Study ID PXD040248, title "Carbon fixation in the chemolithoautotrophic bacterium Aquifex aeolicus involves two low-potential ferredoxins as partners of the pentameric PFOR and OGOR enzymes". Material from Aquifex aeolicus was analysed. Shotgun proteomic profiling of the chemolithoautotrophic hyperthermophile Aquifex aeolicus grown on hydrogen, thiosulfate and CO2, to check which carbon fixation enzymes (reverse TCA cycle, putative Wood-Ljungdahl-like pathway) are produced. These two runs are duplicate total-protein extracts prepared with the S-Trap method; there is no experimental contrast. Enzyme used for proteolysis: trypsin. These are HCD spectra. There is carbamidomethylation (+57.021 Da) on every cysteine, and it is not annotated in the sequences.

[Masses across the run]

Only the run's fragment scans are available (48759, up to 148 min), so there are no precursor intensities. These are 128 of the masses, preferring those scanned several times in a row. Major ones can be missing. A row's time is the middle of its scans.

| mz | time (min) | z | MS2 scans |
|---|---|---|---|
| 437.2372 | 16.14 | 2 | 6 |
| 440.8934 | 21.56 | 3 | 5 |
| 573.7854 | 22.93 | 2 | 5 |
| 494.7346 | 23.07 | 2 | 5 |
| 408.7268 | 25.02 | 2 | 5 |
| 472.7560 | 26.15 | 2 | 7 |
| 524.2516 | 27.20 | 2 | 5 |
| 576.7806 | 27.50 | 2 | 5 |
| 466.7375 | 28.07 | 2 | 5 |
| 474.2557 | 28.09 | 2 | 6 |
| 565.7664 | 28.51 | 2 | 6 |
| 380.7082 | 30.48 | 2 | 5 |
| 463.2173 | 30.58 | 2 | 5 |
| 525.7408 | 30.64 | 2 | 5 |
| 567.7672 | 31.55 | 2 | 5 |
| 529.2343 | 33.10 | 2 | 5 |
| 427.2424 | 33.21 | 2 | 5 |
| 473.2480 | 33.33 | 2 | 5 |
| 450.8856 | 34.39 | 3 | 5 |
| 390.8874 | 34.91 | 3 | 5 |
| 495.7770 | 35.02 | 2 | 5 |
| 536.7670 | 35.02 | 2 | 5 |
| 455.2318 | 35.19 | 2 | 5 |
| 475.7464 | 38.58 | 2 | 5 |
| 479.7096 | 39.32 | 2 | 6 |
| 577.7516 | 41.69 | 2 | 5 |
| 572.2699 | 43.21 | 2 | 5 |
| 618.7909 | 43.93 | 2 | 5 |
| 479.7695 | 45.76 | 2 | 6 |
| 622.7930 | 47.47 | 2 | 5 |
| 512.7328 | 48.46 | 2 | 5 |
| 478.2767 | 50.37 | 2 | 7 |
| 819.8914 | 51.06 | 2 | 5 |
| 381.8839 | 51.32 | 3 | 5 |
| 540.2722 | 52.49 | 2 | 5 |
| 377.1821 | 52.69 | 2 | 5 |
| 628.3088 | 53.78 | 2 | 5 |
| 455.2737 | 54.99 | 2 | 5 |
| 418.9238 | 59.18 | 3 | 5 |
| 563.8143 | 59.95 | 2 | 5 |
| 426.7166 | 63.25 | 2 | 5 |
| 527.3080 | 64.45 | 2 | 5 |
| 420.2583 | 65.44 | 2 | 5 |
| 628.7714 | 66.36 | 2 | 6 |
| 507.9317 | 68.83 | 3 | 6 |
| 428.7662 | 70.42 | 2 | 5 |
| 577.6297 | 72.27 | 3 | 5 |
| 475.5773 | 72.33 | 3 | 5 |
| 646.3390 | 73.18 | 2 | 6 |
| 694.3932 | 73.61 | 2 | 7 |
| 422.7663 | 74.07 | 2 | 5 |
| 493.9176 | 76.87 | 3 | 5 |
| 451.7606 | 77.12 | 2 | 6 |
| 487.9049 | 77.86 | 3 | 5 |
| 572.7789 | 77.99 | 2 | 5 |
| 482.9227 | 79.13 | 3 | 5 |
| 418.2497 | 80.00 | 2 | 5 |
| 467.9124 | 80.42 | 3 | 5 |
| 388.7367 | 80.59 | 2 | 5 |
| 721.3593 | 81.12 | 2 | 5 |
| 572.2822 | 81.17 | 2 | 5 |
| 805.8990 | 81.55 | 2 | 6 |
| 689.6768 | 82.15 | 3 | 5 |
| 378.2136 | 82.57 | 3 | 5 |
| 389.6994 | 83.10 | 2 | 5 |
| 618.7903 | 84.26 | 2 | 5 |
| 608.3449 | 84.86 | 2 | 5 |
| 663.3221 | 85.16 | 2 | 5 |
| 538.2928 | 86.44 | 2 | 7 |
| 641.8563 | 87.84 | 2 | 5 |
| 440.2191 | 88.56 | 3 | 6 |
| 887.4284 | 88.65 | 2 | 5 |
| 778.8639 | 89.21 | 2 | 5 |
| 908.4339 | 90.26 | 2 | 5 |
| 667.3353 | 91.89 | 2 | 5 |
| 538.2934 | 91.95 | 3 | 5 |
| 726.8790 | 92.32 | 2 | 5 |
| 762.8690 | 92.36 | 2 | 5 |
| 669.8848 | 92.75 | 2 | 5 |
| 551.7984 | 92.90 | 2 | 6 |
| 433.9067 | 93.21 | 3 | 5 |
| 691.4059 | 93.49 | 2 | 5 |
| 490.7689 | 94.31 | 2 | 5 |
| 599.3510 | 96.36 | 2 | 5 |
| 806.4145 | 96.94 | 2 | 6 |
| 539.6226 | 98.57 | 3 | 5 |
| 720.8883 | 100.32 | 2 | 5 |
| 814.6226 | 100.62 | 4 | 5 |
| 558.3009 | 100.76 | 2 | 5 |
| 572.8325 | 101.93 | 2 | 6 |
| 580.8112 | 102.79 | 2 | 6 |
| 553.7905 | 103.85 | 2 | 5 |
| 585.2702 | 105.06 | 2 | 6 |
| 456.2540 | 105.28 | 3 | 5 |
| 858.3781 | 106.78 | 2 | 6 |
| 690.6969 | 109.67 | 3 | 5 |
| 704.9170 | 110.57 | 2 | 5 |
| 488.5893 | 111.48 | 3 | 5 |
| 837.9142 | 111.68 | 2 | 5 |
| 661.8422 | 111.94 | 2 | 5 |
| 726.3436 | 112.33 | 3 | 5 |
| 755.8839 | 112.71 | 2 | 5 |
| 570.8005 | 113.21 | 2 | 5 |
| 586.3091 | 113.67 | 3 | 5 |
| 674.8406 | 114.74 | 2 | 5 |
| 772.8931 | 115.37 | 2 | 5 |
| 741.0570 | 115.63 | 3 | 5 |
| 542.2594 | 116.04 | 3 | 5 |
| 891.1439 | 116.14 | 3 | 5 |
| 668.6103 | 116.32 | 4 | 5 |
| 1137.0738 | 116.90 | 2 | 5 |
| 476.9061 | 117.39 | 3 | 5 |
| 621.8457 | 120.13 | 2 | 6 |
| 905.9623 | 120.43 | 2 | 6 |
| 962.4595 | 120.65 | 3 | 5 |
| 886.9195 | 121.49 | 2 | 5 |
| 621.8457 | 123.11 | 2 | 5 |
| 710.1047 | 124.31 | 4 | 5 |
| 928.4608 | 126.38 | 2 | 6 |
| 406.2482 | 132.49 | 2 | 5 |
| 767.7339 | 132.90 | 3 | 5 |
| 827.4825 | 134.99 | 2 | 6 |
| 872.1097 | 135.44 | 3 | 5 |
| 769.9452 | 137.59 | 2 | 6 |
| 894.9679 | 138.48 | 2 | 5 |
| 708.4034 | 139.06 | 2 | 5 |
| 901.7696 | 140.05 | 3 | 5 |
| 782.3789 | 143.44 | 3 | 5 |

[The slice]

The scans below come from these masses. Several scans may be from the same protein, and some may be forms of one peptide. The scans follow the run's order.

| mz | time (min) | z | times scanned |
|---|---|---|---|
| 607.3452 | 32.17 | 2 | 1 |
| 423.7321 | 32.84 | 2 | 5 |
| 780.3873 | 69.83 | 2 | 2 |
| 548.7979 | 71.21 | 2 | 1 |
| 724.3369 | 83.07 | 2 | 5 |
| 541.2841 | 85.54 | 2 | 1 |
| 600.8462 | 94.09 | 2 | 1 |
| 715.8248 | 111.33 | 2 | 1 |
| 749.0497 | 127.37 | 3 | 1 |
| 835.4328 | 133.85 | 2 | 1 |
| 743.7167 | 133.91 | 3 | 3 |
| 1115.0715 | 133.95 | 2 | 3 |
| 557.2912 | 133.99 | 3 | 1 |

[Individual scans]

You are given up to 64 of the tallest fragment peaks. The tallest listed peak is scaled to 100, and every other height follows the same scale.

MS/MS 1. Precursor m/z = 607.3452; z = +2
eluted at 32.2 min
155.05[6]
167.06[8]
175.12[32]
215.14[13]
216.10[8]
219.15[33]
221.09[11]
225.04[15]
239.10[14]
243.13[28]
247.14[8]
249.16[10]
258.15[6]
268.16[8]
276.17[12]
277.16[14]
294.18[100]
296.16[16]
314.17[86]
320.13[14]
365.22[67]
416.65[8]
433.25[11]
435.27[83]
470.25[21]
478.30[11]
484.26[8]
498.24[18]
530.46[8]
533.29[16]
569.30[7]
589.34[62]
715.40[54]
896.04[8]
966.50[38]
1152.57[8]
Assignments: -
Matches: none found

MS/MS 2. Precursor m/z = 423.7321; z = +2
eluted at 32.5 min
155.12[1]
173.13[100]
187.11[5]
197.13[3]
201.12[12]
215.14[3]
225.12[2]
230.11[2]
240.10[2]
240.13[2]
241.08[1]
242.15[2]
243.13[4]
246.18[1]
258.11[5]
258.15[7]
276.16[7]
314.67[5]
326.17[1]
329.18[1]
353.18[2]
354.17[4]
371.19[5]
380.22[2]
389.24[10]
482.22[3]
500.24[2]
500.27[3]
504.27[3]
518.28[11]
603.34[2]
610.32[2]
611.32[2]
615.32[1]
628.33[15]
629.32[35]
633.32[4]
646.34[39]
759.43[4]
Assignments: y2 +EK (276.16), y3 +L (389.24), y4 +E (518.28), y5 +Q (646.34), y6 +L (759.43), y6²⁺ (380.22), b2 +SL (201.12), b3 +Q (329.18), y2-H2O (258.15), y4-H2O (500.27), y5-H2O (628.33), y5-NH3 (629.32), y5-H2O²⁺ (314.67), a2 (173.13), int(EL-CO) (215.14), int(EL-H2O) (225.12), int(QE-CO) (230.11), int(QE-H2O) (240.10), int(LQ) (242.15), int(EL) (243.13), int(QE) (258.11), int(LQE-H2O) (353.18), int(LQE) (371.19), int(QELE) (500.24)
Matches:
#1 SLQELEK - 0.99
Source protein: Large ribosomal subunit protein uL29 (rpmC, P56613)

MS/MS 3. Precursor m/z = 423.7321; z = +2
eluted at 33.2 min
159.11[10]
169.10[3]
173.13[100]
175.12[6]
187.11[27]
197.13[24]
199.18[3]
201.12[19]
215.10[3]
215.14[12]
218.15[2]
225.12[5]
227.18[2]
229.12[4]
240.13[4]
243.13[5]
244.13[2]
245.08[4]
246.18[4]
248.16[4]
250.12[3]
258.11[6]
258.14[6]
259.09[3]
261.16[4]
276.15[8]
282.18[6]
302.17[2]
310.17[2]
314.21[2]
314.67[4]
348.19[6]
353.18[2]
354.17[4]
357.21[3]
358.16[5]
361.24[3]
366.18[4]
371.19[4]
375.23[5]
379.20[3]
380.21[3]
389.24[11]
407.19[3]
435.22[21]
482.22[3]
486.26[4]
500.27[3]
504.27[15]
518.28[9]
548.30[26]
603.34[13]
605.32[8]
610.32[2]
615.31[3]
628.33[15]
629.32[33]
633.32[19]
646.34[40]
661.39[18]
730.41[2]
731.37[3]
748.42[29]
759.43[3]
The same precursor as scan 2. Shared peaks include scan 2's b2, y2, y3, y4, y5, y6 and y6²⁺.
Assignments: y2 +EK (276.15), y3 +L (389.24), y4 +E (518.28), y5 +Q (646.34), y6 +L (759.43), y6²⁺ (380.21), b2 +SL (201.12), y2-H2O (258.14), y4-H2O (500.27), y5-H2O (628.33), y5-NH3 (629.32), y5-H2O²⁺ (314.67), a2 (173.13), int(EL-CO) (215.14), int(EL-H2O) (225.12), int(EL) (243.13), int(QE) (258.11), int(LQE-H2O) (353.18), int(LQE) (371.19)
Matches:
#1 SLQELEK - 0.99
Source protein: Large ribosomal subunit protein uL29 (rpmC, P56613)

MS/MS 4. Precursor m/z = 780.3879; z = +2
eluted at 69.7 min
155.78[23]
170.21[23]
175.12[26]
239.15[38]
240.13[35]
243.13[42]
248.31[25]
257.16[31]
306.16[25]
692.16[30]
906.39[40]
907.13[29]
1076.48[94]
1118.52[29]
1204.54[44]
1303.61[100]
Assignments: y1 +R (175.12), y2 +M (306.16), y7 (906.39), y9 +GL (1076.48), y10 +Q (1204.54), y11 +V (1303.61), b2 +KQ (257.16), b2-H2O (239.15), b2-NH3 (240.13), int(LE) (243.13)
Matches:
#1 KQVQGLENPMEMR - 0.99
Source protein: Large ribosomal subunit protein uL29 (rpmC, P56613)

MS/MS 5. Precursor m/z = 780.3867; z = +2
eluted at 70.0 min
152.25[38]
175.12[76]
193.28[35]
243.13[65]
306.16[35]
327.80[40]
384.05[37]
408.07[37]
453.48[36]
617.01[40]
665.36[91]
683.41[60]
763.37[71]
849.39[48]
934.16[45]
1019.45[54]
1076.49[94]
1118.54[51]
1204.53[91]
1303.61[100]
Same precursor as scan 4 and at about the same time. The peaks in common include that scan's y1, y2, y9, y10 and y11.
Assignments: y1 +R (175.12), y2 +M (306.16), y8 (1019.45), y9 +G (1076.49), y10 +Q (1204.53), y11 +V (1303.61)
Matches:
#1 KQVQGLENPMEMR - 0.99
Source protein: Large ribosomal subunit protein uL29 (rpmC, P56613)

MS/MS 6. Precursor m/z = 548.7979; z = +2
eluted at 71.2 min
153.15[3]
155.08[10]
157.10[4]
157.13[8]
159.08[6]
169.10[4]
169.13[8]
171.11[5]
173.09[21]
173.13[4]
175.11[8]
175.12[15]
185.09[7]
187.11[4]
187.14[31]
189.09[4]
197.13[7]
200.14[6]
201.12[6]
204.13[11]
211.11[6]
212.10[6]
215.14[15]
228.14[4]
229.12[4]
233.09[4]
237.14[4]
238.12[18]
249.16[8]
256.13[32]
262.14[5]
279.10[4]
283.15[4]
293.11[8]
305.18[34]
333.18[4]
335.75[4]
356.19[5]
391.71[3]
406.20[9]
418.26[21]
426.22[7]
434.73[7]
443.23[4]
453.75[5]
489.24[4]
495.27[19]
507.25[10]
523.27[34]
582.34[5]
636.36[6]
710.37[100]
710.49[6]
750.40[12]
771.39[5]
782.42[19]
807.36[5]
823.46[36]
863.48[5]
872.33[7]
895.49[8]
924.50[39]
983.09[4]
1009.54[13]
Assignments: y2 +GK (204.13), y3 +T (305.18), y4 +I (418.26), y6 +YE (710.37), y7 +L (823.46), y8 +T (924.50), b2 +AT (173.09), y2-NH3 (187.11), y8-H2O²⁺ (453.75), b2-H2O (155.08), b3-H2O (256.13), int(TG) (159.08), int(TL-CO) (187.14), int(TL-H2O) (197.13), int(TL) (215.14), int(YE) (293.11), int(LYE) (406.20), int(TLYE) (507.25)
Matches:
#1 ATTLYEITGK - 0.99
Source protein: biotin--[biotin carboxyl-carrier protein] ligase (birA, O66837)
Further peaks fit a co-eluting peptide: RPTLNEALNLPHNR (3+, m/z 548.97): y1 (175.12), y4 (523.27), b5 (582.34), y5 (636.36), y6 (750.40), b7 (782.42), y7 (863.48), b9 (1009.54)

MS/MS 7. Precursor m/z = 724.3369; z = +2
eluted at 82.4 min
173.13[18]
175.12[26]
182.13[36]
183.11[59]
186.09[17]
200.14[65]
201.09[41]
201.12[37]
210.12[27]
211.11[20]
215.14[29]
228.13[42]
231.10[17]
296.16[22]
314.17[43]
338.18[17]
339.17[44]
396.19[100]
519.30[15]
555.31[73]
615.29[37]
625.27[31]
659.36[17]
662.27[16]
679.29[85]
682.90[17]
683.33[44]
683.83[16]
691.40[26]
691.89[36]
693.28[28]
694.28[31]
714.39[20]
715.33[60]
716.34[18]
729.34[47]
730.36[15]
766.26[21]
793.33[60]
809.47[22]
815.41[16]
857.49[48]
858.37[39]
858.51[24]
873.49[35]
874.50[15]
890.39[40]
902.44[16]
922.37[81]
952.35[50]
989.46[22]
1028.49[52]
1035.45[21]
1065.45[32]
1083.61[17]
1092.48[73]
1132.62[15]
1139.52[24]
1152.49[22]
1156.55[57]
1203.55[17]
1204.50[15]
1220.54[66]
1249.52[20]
Assignments: y1 +R (175.12), y5 (679.29), y6 +N (793.33), y7 +E (922.37), y8 +L (1035.45), y9 +G (1092.48), y10 +Q (1220.54), b2 +QV (228.13), y5-CH4SO (615.29), y6-CH4SO (729.34), y7-CH4SO (858.37), y9-CH4SO (1028.49), y10-CH4SO (1156.55), b2-H2O (210.12), b2-NH3 (211.11), b3-H2O (338.18), b3-NH3 (339.17), b4-NH3 (396.19), a2 (200.14), parent-H2O²⁺ (715.33)
Matches:
#1 QVQGLENPMEM[Oxidation]R - 0.55
#2 QVQGLENPM[Oxidation]EMR - 0.40
The fragments leave the site open.
Source protein: Large ribosomal subunit protein uL29 (rpmC, P56613)

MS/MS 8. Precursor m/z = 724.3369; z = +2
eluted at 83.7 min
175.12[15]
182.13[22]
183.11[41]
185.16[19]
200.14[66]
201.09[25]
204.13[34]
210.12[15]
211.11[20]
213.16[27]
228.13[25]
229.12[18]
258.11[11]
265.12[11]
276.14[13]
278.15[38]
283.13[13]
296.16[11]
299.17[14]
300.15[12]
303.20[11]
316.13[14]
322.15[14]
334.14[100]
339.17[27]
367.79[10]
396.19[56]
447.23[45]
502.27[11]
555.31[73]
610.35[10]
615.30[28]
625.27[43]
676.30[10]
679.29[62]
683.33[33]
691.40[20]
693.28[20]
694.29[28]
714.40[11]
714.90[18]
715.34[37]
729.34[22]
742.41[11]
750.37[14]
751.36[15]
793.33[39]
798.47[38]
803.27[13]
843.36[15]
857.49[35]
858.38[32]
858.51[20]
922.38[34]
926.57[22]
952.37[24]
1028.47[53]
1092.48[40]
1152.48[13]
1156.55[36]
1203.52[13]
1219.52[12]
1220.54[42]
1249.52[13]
Assignments: y1 +R (175.12), y2 +M[Oxidation] (322.15), y5 +PME (679.29), y6 +N (793.33), y7 +E (922.38), y9 +GL (1092.48), y10 +Q (1220.54), b2 +QV (228.13), y5-CH4SO (615.30), y6-CH4SO (729.34), y7-CH4SO (858.38), y10-CH4SO (1156.55), y10-NH3 (1203.52), b2-H2O (210.12), b2-NH3 (211.11), b3-NH3 (339.17), b4-NH3 (396.19), a2 (200.14), parent-H2O²⁺ (715.34), int(QGL) (299.17), int(GLE) (300.15)
Matches:
#1 QVQGLENPMEM[Oxidation]R - 0.85
#2 QVQGLENPM[Oxidation]EMR - 0.15
The fragments leave the site open.
Source protein: Large ribosomal subunit protein uL29 (rpmC, P56613)

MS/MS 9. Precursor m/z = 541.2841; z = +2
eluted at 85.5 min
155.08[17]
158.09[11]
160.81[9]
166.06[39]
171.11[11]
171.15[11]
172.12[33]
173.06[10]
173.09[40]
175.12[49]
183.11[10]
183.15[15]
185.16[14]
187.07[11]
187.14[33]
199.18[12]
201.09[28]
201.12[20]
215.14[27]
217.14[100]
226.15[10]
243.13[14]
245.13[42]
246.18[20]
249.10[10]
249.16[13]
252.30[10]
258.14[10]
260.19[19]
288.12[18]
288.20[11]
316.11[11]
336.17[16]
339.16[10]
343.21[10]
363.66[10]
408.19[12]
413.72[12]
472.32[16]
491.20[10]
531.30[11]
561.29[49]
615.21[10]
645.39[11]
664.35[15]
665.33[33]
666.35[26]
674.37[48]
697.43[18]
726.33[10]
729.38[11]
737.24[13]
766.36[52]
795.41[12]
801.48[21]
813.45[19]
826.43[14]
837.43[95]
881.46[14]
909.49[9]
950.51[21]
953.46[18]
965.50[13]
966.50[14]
Assignments: y2 +VK (246.18), y5 +GEE (561.29), y6 +L (674.37), y7 +Y (837.43), y8 +L (950.51), b2 +ML (245.13), b3 +Y (408.19), a2 (217.14), int(GEE) (316.11)
Matches:
#1 MLYLGEEVK - 0.99
Source protein: biotin--[biotin carboxyl-carrier protein] ligase (birA, O66837)

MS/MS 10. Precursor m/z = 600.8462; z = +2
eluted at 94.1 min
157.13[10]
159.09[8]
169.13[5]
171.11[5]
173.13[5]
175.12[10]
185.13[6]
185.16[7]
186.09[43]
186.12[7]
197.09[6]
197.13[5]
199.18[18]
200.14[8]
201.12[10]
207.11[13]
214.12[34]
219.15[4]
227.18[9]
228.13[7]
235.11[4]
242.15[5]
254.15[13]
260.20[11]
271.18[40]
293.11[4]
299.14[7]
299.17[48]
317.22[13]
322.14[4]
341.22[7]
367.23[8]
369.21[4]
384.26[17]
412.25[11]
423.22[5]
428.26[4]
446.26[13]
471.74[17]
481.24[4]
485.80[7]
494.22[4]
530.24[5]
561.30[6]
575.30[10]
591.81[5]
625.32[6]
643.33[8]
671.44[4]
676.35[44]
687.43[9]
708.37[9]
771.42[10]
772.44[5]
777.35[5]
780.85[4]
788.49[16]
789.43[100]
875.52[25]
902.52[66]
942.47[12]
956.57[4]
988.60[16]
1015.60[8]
Assignments: y2 +IK (260.20), y3 +G (317.22), y4 +E (446.26), y5 +E (575.30), y6 +T (676.35), y7 +L (789.43), y8 +I (902.52), y9 +L (1015.60), b3 +GGA (186.09), b4 +L (299.17), b5 +I (412.25), y7-H2O (771.42), a4 (271.18), a5 (384.26), int(AL-CO) (157.13), int(GI) (171.11), int(AL) (185.13), int(LI-CO) (199.18), int(LI) (227.18), int(GAL) (242.15)
Matches:
#1 GGALILTEEGIK - 0.99
Source protein: biotin--[biotin carboxyl-carrier protein] ligase (birA, O66837)

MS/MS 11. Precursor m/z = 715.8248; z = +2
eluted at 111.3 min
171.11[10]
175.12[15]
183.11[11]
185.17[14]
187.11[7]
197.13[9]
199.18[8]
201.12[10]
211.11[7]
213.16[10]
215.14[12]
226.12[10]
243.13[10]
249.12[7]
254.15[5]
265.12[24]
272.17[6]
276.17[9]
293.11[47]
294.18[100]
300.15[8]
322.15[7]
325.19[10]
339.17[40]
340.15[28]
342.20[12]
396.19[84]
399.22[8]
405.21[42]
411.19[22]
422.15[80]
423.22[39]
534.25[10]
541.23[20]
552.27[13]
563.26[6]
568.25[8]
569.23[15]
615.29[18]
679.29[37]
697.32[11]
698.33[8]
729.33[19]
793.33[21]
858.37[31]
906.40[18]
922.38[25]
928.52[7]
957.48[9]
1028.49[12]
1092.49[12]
Compared with scan 8, this peptide measures about 17.02 Da lighter. Shared peaks include that scan's y1, y2, y5, y6, y7 and y9. Shifted by that mass: scan 8's b2 to 211.11.
Assignments: y1 +R (175.12), y2 +M[Oxidation] (322.15), y5 +PME (679.29), y6 +N (793.33), y7 +E (922.38), y9 +GL (1092.49), b2 +[Gln->pyro-Glu]-QV (211.11), b3 +Q (339.17), b4 +G (396.19), y5-CH4SO (615.29), y6-CH4SO (729.33), y7-CH4SO (858.37), y9-CH4SO (1028.49), a2 (183.11), int(GLE) (300.15)
Matches:
#1 [Gln->pyro-Glu]-QVQGLENPMEM[Oxidation]R - 0.75
#2 [Gln->pyro-Glu]-QVQGLENPM[Oxidation]EMR - 0.20
The fragments leave the site open.
Source protein: Large ribosomal subunit protein uL29 (rpmC, P56613)

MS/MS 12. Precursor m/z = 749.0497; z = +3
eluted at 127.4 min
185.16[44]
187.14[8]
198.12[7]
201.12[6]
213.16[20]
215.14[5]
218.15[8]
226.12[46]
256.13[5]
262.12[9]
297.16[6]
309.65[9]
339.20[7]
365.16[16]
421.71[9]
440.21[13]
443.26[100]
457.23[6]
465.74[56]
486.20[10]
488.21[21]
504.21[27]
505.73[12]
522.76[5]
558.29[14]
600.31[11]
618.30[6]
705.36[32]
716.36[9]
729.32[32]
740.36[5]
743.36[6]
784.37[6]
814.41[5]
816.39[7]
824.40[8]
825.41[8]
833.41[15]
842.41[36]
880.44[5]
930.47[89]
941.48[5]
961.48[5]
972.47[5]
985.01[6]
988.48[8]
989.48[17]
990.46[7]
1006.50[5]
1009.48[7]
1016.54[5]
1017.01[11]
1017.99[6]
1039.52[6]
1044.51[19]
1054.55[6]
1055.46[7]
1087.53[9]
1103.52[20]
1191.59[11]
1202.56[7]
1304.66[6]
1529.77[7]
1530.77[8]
Assignments: y2 +AK (218.15), y4 +PQ (443.26), y5 +D (558.29), y6 +F (705.36), y7 +Q (833.41), y8 +P (930.47), y8²⁺ (465.74), y9 +N (1044.51), y9²⁺ (522.76), y10 +F (1191.59), y11 +L (1304.66), y13 +PQ (1529.77), y18²⁺ (1017.01), b2 +VL (213.16), b7 (716.36), b9 +PQ (941.48), b10 +L (1054.55), y2-NH3 (201.12), y7-NH3 (816.39), y8-NH3²⁺ (457.23), y15-H2O²⁺ (880.44), a2 (185.16), parent-NH3³⁺ (743.36), int(PQ-CO) (198.12), int(PQ) (226.12), int(PGT) (256.13), int(FN) (262.12), int(PQA) (297.16), int(PQL) (339.20), int(PQFD) (488.21), int(PGTTM[Oxidation]) (504.21), int(PQLFN) (600.31), y13 M+1 (1530.77)
Matches:
#1 VLPGTTM[Oxidation]PQLFNPQFDPQAK - 0.98
Source protein: Cytochrome c (cyc, O66458)

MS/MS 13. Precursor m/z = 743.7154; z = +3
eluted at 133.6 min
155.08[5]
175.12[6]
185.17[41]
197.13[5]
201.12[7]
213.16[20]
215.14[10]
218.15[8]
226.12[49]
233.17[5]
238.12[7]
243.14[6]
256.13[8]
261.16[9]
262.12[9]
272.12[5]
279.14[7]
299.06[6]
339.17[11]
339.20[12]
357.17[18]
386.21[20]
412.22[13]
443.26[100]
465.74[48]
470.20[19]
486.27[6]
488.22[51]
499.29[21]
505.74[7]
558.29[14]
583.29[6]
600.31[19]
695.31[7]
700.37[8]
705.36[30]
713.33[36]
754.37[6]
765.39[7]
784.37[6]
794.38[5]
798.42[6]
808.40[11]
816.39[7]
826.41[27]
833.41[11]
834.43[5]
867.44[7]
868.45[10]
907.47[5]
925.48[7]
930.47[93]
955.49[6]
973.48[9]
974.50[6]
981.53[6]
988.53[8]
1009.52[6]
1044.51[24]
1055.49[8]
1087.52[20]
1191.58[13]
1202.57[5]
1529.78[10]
Relative to scan 12, the neutral mass is about 16.00 Da lighter. The peaks in common include scan 12's y5, y6, y7, y8, y8²⁺, y9, y10 and y13. Shifted by that mass: that scan's b7 to 700.37, b9 to 925.48.
Assignments: y2 +AK (218.15), y4 +PQ (443.26), y5 +D (558.29), y6 +F (705.36), y7 +Q (833.41), y8 +P (930.47), y8²⁺ (465.74), y9 +N (1044.51), y10 +F (1191.58), y13 +PQL (1529.78), y13²⁺ (765.39), b2 +VL (213.16), b7 (700.37), b9 +PQ (925.48), y2-NH3 (201.12), y7-NH3 (816.39), b9-H2O (907.47), a2 (185.17), int(PG) (155.08), int(PQ) (226.12), int(LF-CO) (233.17), int(PGT-H2O) (238.12), int(PGT) (256.13), int(LF) (261.16), int(FN) (262.12), int(PQLF) (486.27), int(PQFD) (488.22), int(PQLFN) (600.31), int(PQFDPQ) (713.33)
Matches:
#1 VLPGTTMPQLFNPQFDPQAK - 0.99
Source protein: Cytochrome c (cyc, O66458)

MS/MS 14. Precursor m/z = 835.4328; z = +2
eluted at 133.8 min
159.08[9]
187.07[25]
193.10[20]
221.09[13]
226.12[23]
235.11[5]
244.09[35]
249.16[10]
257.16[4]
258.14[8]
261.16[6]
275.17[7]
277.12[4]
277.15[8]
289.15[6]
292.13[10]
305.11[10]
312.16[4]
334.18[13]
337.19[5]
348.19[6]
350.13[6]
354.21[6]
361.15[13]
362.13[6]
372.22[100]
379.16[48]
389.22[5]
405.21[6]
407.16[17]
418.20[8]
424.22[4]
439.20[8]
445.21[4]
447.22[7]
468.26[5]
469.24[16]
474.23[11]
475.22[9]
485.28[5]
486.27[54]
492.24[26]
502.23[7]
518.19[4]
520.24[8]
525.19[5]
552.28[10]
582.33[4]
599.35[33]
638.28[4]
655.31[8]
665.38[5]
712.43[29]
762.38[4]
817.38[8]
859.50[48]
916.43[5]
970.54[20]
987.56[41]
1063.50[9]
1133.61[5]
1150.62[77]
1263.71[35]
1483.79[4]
Assignments: y2 +QK (275.17), y3 +P (372.22), y4 +N (486.27), y5 +L (599.35), y6 +I (712.43), y7 +F (859.50), y8 +Q (987.56), y9 +Y (1150.62), y10 +L (1263.71), y12 +GY (1483.79), b2 +GE (187.07), b3 +G (244.09), b4 +Y (407.16), b5 +L (520.24), y2-H2O (257.16), y2-NH3 (258.14), y3-H2O (354.21), y4-H2O (468.26), y4-NH3 (469.24), y8-NH3 (970.54), b5-H2O (502.23), a2 (159.08), a4 (379.16), a5 (492.24), int(GY-CO) (193.10), int(GY) (221.09), int(PQ) (226.12), int(YL-CO) (249.16), int(FI) (261.16), int(YL) (277.15), int(YQ) (292.13), int(GYL) (334.18), int(EGY) (350.13), int(QFI) (389.22), int(LYQ) (405.21), int(YQF) (439.20), int(LYQF) (552.28)
Matches:
#1 GEGYLYQFILNPQK - 0.99
Source protein: Cytochrome c (cyc, O66458)

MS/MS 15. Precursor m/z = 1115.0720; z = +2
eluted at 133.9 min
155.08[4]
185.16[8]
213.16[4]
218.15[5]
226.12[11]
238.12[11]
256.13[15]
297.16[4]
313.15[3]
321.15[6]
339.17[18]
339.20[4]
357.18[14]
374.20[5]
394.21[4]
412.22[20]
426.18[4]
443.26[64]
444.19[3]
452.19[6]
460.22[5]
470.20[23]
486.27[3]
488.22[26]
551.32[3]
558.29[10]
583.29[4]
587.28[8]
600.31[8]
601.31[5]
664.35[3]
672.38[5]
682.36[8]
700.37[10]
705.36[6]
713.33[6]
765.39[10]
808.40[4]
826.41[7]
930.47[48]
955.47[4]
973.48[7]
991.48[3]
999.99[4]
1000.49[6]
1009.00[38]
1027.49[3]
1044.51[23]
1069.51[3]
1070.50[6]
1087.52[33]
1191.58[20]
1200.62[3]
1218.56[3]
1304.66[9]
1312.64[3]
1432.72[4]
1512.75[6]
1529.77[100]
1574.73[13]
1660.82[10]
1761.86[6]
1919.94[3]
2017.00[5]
The same neutral mass as scan 13, in a different charge state and at about the same time. The peaks in common include that scan's y4, y5, y6, y8, y9, y10, y13 and y13²⁺.
Assignments: y2 +AK (218.15), y4 +PQ (443.26), y5 +D (558.29), y6 +F (705.36), y8 +PQ (930.47), y9 +N (1044.51), y10 +F (1191.58), y11 +L (1304.66), y12 +Q (1432.72), y13 +P (1529.77), y13²⁺ (765.39), y14 +M (1660.82), y15 +T (1761.86), y17 +GT (1919.94), y18²⁺ +P (1009.00), b2 +VL (213.16), b7 (700.37), y9-NH3 (1027.49), y10-H2O²⁺ (587.28), y13-NH3 (1512.75), y18-H2O²⁺ (999.99), y18-NH3²⁺ (1000.49), b6-H2O (551.32), b7-H2O (682.36), a2 (185.16), a7 (672.38), int(PG) (155.08), int(PQ) (226.12), int(PGT-H2O) (238.12), int(PGT) (256.13), int(PQA) (297.16), int(PQL) (339.20), int(PGTT) (357.18), int(PQLF) (486.27), int(PQFD) (488.22), int(PQLFN) (600.31), int(PQFDPQ) (713.33)
Matches:
#1 VLPGTTMPQLFNPQFDPQAK - 0.99
Source protein: Cytochrome c (cyc, O66458)

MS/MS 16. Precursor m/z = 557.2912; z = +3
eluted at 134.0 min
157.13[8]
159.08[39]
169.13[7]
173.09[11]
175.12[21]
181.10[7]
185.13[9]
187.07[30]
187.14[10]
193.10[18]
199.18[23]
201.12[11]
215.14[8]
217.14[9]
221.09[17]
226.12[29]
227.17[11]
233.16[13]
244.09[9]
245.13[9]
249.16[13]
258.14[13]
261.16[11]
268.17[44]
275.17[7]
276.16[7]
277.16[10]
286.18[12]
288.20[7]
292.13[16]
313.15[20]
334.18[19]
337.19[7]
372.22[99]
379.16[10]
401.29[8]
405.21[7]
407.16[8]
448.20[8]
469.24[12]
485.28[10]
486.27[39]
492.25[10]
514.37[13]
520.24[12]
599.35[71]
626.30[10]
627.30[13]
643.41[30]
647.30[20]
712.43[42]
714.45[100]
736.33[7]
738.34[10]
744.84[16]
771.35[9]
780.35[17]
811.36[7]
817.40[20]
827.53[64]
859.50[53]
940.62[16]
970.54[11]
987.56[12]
Same neutral mass as scan 14, at another charge and at about the same time. Recurring here: scan 14's b5, y2, y3, y4, y5, y6, y7 and y8.
Assignments: y2 +QK (275.17), y3 +P (372.22), y4 +N (486.27), y5 +L (599.35), y6 +I (712.43), y7 +F (859.50), y8 +Q (987.56), b2 +GE (187.07), b3 +G (244.09), b4 +Y (407.16), b5 +L (520.24), b7 +YQ (811.36), y2-NH3 (258.14), y4-NH3 (469.24), y8-NH3 (970.54), a2 (159.08), a4 (379.16), a5 (492.25), int(GYL) (334.18), int(LYQ) (405.21)
Matches:
#1 GEGYLYQFILNPQK - 0.99
Source protein: Cytochrome c (cyc, O66458)
Further peaks fit a co-eluting peptide: ATIIAEILLR (2+, m/z 556.86): b2 (173.09), y1 (175.12), b3 (286.18), y2 (288.20), y3 (401.29), y4 (514.37), y5 (643.41), y6 (714.45), y7 (827.53), y8 (940.62)

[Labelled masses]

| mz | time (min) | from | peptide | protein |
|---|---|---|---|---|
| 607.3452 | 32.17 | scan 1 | unknown | - |
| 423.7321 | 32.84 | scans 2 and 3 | SLQELEK | rpmC |
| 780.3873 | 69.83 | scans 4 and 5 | KQVQGLENPMEMR | rpmC |
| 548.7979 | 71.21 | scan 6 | ATTLYEITGK | birA |
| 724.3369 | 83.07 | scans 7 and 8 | QVQGLENPMEM[Oxidation]R (site uncertain) | rpmC |
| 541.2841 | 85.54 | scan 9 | MLYLGEEVK | birA |
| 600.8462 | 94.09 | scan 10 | GGALILTEEGIK | birA |
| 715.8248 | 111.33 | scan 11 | [Gln->pyro-Glu]-QVQGLENPMEM[Oxidation]R (site uncertain) | rpmC |
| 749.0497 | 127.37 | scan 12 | VLPGTTM[Oxidation]PQLFNPQFDPQAK | cyc |
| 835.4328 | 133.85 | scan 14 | GEGYLYQFILNPQK | cyc |
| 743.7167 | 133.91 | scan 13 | VLPGTTMPQLFNPQFDPQAK | cyc |
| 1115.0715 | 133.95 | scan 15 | VLPGTTMPQLFNPQFDPQAK | cyc |
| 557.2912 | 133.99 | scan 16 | GEGYLYQFILNPQK | cyc |

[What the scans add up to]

- Scans 2, 3, 4, 5, 7, 8 and 11: 3 peptides of Large ribosomal subunit protein uL29 (rpmC, P56613). These scans cover residues 17-23 and 39-51 of its 73 residues.
- Scans 6, 9 and 10: 3 peptides of biotin--[biotin carboxyl-carrier protein] ligase (birA, O66837). These scans cover residues 137-146, 184-192 and 210-221 of its 233 residues.
- Scans 12, 13, 14, 15 and 16: 2 peptides of Cytochrome c (cyc, O66458). These scans cover residues 151-184 of its 240 residues.